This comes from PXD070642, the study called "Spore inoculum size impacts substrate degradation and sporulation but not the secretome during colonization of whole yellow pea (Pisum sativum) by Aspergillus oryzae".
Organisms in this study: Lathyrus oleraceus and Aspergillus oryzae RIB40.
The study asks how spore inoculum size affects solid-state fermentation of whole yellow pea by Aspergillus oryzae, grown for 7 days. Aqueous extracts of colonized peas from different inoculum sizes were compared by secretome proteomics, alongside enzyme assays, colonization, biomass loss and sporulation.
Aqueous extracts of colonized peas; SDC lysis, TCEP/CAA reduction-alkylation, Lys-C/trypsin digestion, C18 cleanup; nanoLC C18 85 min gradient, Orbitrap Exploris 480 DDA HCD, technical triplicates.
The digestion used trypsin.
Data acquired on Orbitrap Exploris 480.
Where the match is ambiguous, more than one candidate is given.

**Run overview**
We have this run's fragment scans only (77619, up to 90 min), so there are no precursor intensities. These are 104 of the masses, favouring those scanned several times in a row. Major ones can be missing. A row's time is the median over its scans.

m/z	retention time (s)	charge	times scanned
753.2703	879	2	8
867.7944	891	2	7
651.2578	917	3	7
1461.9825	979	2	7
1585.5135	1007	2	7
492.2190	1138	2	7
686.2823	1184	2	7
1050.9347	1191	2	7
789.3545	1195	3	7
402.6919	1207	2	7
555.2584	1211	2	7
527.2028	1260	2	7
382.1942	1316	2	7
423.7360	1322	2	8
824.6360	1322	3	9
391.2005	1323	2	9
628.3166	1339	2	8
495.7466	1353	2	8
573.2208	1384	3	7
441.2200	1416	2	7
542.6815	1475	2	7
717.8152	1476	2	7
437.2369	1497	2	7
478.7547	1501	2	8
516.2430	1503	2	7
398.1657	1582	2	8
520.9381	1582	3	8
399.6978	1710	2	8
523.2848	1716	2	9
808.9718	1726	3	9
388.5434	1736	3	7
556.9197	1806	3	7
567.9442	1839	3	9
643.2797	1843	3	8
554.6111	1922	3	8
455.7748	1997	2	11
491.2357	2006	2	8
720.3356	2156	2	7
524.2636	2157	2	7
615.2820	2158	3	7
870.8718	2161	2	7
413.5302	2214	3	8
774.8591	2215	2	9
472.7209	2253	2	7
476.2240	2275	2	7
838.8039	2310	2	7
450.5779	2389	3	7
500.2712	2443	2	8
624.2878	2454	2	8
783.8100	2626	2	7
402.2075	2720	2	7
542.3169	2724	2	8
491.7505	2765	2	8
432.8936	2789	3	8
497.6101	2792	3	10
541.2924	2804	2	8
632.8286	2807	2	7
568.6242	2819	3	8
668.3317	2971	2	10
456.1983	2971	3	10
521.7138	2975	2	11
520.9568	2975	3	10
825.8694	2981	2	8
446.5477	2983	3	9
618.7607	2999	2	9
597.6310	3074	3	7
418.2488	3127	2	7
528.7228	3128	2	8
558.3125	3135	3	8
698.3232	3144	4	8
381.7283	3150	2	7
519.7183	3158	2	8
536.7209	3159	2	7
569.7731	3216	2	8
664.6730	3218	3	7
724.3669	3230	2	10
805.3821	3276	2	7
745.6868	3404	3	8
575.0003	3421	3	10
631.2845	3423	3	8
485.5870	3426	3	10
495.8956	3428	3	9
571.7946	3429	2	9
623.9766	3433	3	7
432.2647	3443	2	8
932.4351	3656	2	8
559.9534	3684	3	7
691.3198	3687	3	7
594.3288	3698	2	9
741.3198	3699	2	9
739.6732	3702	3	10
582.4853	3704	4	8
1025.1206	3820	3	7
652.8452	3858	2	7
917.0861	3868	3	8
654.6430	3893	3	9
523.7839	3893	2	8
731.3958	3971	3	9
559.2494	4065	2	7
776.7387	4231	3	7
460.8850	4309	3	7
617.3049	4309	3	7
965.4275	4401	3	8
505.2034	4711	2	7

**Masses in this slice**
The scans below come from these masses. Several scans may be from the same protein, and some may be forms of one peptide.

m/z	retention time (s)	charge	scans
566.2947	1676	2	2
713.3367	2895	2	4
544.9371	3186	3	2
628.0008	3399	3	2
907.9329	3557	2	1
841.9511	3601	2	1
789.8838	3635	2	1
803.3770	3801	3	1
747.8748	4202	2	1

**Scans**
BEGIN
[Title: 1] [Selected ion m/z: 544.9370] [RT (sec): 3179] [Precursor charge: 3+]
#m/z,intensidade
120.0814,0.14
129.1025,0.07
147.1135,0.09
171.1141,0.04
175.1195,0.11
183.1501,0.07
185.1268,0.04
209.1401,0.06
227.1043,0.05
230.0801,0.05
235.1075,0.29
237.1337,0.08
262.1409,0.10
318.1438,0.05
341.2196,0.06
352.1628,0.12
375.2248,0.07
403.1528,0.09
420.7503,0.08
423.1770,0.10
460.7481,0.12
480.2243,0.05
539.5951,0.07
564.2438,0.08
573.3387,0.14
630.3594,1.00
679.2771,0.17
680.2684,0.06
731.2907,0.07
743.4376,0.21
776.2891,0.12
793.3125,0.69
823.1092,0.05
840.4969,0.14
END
ID: HVDPDDNPLGGLVER
Conf.: 99%
Other candidates: none
Source protein: DNA, SC020 (AO090020000502, Q2U442)
Fragment matches: {"int(LG)": 171.1141, "y1": 175.1195, "a2": 209.1401, "int(DN)": 230.0801, "b2": 237.1337, "int(LGGL)": 341.2196, "b3": 352.1628, "y8²⁺": 420.7503, "b5": 564.2438, "y5": 573.3387, "y6": 630.3594, "b6": 679.2771, "y7": 743.4376, "b7-NH3": 776.2891, "b7": 793.3125, "y8": 840.4969}

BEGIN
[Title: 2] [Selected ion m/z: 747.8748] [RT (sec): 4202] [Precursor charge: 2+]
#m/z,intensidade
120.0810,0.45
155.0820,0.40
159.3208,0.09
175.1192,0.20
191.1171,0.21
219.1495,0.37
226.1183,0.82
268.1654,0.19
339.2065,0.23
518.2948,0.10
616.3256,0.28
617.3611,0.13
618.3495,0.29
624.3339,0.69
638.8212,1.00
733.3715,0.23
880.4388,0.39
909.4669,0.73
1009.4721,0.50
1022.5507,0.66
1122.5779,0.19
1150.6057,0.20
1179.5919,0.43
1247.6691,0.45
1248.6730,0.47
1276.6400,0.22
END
ID: FAPGLEFDAC(+57.02)LVR
Conf.: 99%
Other candidates: none
Source protein: Guanine deaminase (AO090023000256, Q2UHY8)
Fragment matches: {"F immonium": 120.0810, "int(PG)": 155.0820, "y1": 175.1192, "a2": 191.1171, "int(APG)": 226.1183, "int(PGL)": 268.1654, "int(APGL)": 339.2065, "y5": 618.3495, "y11²⁺": 638.8212, "y6": 733.3715, "y7": 880.4388, "y8": 1009.4721, "y9": 1122.5779, "y10": 1179.5919, "y11": 1276.6400}
Probable co-eluting peptide: VFPQLYEVELTR, charge 2, m/z 747.40; its peaks: y4 518.2948, y5 617.3611, y7 909.4669, y8 1022.5507, y10 1247.6691

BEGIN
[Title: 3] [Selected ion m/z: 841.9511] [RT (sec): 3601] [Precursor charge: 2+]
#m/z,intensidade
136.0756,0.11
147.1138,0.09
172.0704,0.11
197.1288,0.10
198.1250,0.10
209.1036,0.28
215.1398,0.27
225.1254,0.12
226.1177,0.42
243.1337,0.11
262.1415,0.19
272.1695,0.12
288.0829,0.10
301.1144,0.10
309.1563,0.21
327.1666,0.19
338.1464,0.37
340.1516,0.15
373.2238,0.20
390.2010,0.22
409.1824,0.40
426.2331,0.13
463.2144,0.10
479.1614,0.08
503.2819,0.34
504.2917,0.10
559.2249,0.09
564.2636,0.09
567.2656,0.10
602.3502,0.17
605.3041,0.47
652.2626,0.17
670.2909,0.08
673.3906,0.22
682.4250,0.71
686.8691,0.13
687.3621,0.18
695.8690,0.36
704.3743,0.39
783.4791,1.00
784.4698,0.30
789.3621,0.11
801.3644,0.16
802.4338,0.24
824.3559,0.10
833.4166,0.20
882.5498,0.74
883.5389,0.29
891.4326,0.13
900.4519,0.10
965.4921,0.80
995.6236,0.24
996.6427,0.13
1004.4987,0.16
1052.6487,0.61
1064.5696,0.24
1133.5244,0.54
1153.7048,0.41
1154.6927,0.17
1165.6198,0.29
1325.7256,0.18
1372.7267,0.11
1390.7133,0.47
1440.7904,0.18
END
ID: ELDGDTGLVTPVITPR
Conf.: 99%
Other candidates: none
Source protein: Guanine deaminase (AO090023000256, Q2UHY8)
Fragment matches: {"a2": 215.1398, "b2-H2O": 225.1254, "b2": 243.1337, "y2": 272.1695, "int(DGD)": 288.0829, "b3-H2O": 340.1516, "y3": 373.2238, "y6": 682.4250, "y7": 783.4791, "b8": 801.3644, "y8": 882.5498, "y9": 995.6236, "y10": 1052.6487, "y11": 1153.7048, "y13": 1325.7256, "y14": 1440.7904}

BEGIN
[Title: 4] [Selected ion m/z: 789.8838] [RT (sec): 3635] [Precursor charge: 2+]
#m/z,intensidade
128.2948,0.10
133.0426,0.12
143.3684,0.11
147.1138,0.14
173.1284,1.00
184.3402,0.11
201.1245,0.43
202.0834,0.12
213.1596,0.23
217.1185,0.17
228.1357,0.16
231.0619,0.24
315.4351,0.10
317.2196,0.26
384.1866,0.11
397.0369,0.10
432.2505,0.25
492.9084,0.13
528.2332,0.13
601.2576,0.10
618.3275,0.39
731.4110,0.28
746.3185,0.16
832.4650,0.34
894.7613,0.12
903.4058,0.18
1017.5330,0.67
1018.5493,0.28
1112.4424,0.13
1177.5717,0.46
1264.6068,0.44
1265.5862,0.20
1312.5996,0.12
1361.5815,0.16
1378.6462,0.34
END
ID: SLNSC(+57.02)GQTLWDGLK
Conf.: 99%
Other candidates: none
Source protein: DNA, SC038 (AO090038000420, Q2U2K5)
Fragment matches: {"C(cam) immonium": 133.0426, "y1": 147.1138, "a2": 173.1284, "b2": 201.1245, "int(NS)": 202.0834, "int(LN)": 228.1357, "y3": 317.2196, "b4-H2O": 384.1866, "y4": 432.2505, "y5": 618.3275, "y6": 731.4110, "y7": 832.4650, "y9": 1017.5330, "y10": 1177.5717, "y11": 1264.6068, "y12": 1378.6462}

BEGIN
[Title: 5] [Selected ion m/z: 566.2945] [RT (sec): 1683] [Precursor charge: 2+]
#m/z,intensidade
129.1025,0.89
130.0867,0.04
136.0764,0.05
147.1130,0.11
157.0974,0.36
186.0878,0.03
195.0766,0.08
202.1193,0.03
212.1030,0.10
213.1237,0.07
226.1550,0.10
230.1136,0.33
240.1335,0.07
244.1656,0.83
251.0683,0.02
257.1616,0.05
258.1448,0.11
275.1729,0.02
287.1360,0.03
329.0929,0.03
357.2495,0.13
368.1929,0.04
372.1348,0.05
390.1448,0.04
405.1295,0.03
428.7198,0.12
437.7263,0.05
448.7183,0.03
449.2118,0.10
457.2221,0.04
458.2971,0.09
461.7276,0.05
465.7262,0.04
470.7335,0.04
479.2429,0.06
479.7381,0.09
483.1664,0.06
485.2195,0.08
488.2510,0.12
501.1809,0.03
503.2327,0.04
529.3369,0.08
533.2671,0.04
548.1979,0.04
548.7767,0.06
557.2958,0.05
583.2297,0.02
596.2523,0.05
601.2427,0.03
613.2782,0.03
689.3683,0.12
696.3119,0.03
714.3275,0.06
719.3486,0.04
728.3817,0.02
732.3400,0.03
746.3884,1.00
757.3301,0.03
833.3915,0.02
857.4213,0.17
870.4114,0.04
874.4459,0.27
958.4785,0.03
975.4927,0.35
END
ID: GVTQGC(+57.02)ATLPK
Conf.: 99%
Other candidates: none
Source protein: DNA, SC038 (AO090038000420, Q2U2K5)
Fragment matches: {"a2": 129.1025, "y1-NH3": 130.0867, "y1": 147.1130, "b2": 157.0974, "int(QG)": 186.0878, "int(TQ-CO)": 202.1193, "int(TQ-H2O)": 212.1030, "y2-H2O": 226.1550, "int(TQ)": 230.1136, "b3-H2O": 240.1335, "y2": 244.1656, "b3": 258.1448, "int(TQG)": 287.1360, "y3": 357.2495, "b4-H2O": 368.1929, "int(GC(+57.02)AT)": 390.1448, "y8-H2O²⁺": 428.7198, "y8²⁺": 437.7263, "y4": 458.2971, "y9-H2O²⁺": 479.2429, "y9-NH3²⁺": 479.7381, "y9²⁺": 488.2510, "y5": 529.3369, "precursor-H2O²⁺": 557.2958, "y6": 689.3683, "y7-H2O": 728.3817, "y7": 746.3884, "b8-H2O": 757.3301, "y8-NH3": 857.4213, "b9-H2O": 870.4114, "y8": 874.4459, "y9": 975.4927}

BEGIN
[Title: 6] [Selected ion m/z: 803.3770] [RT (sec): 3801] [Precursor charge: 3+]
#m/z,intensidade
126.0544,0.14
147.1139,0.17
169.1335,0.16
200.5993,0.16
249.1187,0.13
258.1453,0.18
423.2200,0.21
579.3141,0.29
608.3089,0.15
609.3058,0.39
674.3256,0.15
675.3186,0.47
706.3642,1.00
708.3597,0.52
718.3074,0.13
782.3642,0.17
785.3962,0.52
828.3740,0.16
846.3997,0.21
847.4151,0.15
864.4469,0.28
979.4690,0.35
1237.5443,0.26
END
ID: TGVAEGIM(+15.99)APVEEEDGVEGVFEK
Conf.: 90%
Other candidates: none
Source protein: Guanine deaminase (AO090023000256, Q2UHY8)
Fragment matches: {"y1": 147.1139, "b3": 258.1453, "y3": 423.2200, "y5": 579.3141, "y6": 708.3597, "b9": 846.3997, "y8-NH3": 847.4151, "y8": 864.4469, "y9": 979.4690, "y11": 1237.5443}

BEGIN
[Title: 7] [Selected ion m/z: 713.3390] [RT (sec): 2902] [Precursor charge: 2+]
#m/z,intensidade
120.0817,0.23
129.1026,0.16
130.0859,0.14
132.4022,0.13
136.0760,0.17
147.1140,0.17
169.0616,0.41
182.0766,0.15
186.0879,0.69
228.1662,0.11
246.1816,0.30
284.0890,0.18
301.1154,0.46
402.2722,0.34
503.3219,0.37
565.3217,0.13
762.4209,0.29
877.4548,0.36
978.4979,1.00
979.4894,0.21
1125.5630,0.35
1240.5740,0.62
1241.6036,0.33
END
ID: GQDFTDC(+57.02)VTGVVK
Conf.: 99%
Other candidates: none
Source protein: DNA, SC038 (AO090038000420, Q2U2K5)
Fragment matches: {"F immonium": 120.0817, "y1-H2O": 129.1026, "y1-NH3": 130.0859, "y1": 147.1140, "b2-NH3": 169.0616, "b2": 186.0879, "y2": 246.1816, "b3-NH3": 284.0890, "b3": 301.1154, "y4": 402.2722, "y5": 503.3219, "y7": 762.4209, "y8": 877.4548, "y9": 978.4979, "y10": 1125.5630}

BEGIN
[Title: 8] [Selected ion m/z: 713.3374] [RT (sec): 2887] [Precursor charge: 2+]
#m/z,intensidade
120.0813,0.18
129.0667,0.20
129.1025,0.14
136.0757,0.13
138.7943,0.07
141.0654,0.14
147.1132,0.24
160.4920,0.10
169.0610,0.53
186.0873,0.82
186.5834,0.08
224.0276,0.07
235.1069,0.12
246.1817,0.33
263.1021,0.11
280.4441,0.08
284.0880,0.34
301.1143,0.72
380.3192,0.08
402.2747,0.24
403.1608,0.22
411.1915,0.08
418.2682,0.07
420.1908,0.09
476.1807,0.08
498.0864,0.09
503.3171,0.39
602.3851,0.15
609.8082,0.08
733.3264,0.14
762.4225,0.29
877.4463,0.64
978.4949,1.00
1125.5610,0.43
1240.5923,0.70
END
The same precursor as scan 7 and at about the same time. Shared peaks include scan 7's y1, y2, y4, y5, y7, y8, y9 and y10.
ID: GQDFTDC(+57.02)VTGVVK
Conf.: 99%
Other candidates: none
Source protein: DNA, SC038 (AO090038000420, Q2U2K5)
Fragment matches: {"F immonium": 120.0813, "y1-H2O": 129.1025, "y1": 147.1132, "b2-NH3": 169.0610, "b2": 186.0873, "int(DF-CO)": 235.1069, "y2": 246.1817, "int(DF)": 263.1021, "b3-NH3": 284.0880, "b3": 301.1143, "y4": 402.2747, "int(TDC(+57.02)V)": 476.1807, "y5": 503.3171, "y6": 602.3851, "y7": 762.4225, "y8": 877.4463, "y9": 978.4949, "y10": 1125.5610, "y11": 1240.5923}

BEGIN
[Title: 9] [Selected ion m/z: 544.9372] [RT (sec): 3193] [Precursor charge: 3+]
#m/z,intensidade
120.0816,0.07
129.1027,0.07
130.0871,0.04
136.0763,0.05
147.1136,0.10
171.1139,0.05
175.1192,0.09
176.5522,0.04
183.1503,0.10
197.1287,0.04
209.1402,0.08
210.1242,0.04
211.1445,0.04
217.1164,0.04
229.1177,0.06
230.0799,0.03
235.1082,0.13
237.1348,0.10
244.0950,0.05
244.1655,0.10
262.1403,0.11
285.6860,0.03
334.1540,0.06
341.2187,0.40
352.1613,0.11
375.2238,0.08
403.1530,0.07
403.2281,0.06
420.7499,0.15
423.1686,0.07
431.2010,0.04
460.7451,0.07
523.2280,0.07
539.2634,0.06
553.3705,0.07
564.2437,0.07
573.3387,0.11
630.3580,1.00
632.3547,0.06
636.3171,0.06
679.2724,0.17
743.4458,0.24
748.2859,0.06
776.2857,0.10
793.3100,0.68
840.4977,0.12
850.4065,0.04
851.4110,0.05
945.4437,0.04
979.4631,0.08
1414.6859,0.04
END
Same precursor as scan 1 and at about the same time. Recurring here: that scan's b6, b7, y1, y5, y6, y7, y8 and y8²⁺.
ID: HVDPDDNPLGGLVER
Conf.: 99%
Other candidates: none
Source protein: DNA, SC020 (AO090020000502, Q2U442)
Fragment matches: {"int(LG)": 171.1139, "y1": 175.1192, "int(PL-CO)": 183.1503, "a2": 209.1402, "int(PL)": 211.1445, "int(VE)": 229.1177, "int(DN)": 230.0799, "b2": 237.1348, "b3-H2O": 334.1540, "b3": 352.1613, "y3": 403.2281, "y8²⁺": 420.7499, "b4-H2O": 431.2010, "precursor-NH3³⁺": 539.2634, "b5": 564.2437, "y5": 573.3387, "y6": 630.3580, "b6": 679.2724, "y7": 743.4458, "b7-NH3": 776.2857, "b7": 793.3100, "y8": 840.4977}
Probable co-eluting peptide: DGNVHIVDQVLVPPK, charge 3, m/z 543.97; its peaks: y1 147.1136, y2 244.1655, y3 341.2187, b5 523.2280, y5 553.3705, b8 850.4065

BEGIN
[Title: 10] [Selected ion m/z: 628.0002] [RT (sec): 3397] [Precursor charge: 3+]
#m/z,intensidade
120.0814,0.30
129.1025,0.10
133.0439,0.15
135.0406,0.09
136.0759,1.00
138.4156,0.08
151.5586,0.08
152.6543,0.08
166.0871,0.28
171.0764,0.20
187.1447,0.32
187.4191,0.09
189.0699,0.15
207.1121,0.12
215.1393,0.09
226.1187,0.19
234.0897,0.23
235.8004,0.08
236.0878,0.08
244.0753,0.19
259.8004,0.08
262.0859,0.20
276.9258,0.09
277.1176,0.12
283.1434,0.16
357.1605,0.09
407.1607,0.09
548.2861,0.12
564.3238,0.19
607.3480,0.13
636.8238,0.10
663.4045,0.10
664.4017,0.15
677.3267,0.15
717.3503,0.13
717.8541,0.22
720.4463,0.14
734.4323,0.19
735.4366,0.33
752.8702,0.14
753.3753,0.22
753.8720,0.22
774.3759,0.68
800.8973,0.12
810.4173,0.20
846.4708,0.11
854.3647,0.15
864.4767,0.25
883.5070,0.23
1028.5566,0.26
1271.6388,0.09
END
ID: TILAHAIYPQPEEFPR
Conf.: 90%
Other candidates: none
Source protein: Guanine deaminase (AO090023000256, Q2UHY8)
Fragment matches: {"F immonium": 120.0814, "Y immonium": 136.0759, "a2": 187.1447, "b2": 215.1393, "y4": 548.2861, "b6": 607.3480, "y5": 677.3267, "b7": 720.4463, "y6": 774.3759, "b8": 883.5070}

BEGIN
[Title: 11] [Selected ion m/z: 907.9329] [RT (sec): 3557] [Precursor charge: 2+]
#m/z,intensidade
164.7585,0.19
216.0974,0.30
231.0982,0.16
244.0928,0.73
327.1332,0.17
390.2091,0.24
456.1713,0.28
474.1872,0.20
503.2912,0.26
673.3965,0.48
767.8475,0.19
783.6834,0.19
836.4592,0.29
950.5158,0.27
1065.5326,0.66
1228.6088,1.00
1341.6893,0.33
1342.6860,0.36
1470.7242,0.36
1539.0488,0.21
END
ID: NETELYDNYGLLTNR
Conf.: 99%
Other candidates: none
Source protein: Guanine deaminase (AO090023000256, Q2UHY8)
Fragment matches: {"a2": 216.0974, "int(ET)": 231.0982, "b2": 244.0928, "b3-H2O": 327.1332, "y3": 390.2091, "b4-H2O": 456.1713, "b4": 474.1872, "y4": 503.2912, "y6": 673.3965, "y7": 836.4592, "y8": 950.5158, "y9": 1065.5326, "y10": 1228.6088, "y11": 1341.6893, "y11 M+1": 1342.6860, "y12": 1470.7242}

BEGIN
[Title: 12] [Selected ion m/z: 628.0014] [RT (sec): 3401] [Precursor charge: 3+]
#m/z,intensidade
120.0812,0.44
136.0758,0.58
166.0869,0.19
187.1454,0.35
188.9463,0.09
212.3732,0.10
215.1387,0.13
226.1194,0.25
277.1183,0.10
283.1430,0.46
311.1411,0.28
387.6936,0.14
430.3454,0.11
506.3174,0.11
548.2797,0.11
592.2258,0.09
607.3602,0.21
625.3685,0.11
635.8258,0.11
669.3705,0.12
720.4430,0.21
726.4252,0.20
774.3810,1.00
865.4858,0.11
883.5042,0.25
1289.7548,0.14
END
The same precursor as scan 10 and at about the same time. Recurring here: that scan's b2, b6, b7, b8, y4 and y6.
ID: TILAHAIYPQPEEFPR
Conf.: 90%
Other candidates: none
Source protein: Guanine deaminase (AO090023000256, Q2UHY8)
Fragment matches: {"F immonium": 120.0812, "Y immonium": 136.0758, "a2": 187.1454, "b2": 215.1387, "int(PQ)": 226.1194, "int(EF)": 277.1183, "y6²⁺": 387.6936, "y4": 548.2797, "b6": 607.3602, "b7": 720.4430, "y6": 774.3810, "b8-H2O": 865.4858, "b8": 883.5042}

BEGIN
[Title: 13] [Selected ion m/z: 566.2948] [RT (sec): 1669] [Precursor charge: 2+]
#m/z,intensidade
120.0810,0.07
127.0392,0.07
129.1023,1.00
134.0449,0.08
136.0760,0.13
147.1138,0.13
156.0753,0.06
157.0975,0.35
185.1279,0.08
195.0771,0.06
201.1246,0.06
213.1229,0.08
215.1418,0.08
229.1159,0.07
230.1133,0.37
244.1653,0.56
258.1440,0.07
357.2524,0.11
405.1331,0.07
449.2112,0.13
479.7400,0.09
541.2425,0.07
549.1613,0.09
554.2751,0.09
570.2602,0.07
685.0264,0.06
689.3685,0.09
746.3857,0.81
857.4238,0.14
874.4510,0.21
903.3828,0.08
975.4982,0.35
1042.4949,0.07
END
The same precursor as scan 5 and at about the same time. Shared peaks include that scan's b3, y1, y2, y3, y6, y7, y8 and y9.
ID: GVTQGC(+57.02)ATLPK
Conf.: 99%
Other candidates: none
Source protein: DNA, SC038 (AO090038000420, Q2U2K5)
Fragment matches: {"a2": 129.1023, "y1": 147.1138, "b2": 157.0975, "int(VT)": 201.1246, "int(TL)": 215.1418, "int(TQ)": 230.1133, "y2": 244.1653, "b3": 258.1440, "y3": 357.2524, "y9-NH3²⁺": 479.7400, "y6": 689.3685, "y7": 746.3857, "y8-NH3": 857.4238, "y8": 874.4510, "y9": 975.4982}

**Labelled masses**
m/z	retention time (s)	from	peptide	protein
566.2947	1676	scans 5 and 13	GVTQGC(+57.02)ATLPK	DNA, SC038 (Q2U2K5)
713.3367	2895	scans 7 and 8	GQDFTDC(+57.02)VTGVVK	DNA, SC038 (Q2U2K5)
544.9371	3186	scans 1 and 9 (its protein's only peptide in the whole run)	HVDPDDNPLGGLVER	DNA, SC020 (Q2U442) (rests on one peptide)
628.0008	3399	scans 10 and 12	TILAHAIYPQPEEFPR	Guanine deaminase (Q2UHY8)
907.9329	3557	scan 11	NETELYDNYGLLTNR	Guanine deaminase (Q2UHY8)
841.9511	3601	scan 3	ELDGDTGLVTPVITPR	Guanine deaminase (Q2UHY8)
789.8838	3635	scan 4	SLNSC(+57.02)GQTLWDGLK	DNA, SC038 (Q2U2K5)
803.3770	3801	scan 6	TGVAEGIM(+15.99)APVEEEDGVEGVFEK	Guanine deaminase (Q2UHY8)
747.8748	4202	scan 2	FAPGLEFDAC(+57.02)LVR	Guanine deaminase (Q2UHY8)

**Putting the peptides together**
- Scans 2, 3, 6, 10, 11 and 12: 5 peptides of Guanine deaminase (AO090023000256, Q2UHY8). These scans cover residues 201-216, 264-294 and 395-430 of its 456 residues.
- Scans 4, 5, 7, 8 and 13: 3 peptides of DNA, SC038 (AO090038000420, Q2U2K5). These scans cover residues 24-36, 38-48 and 83-96 of its 127 residues.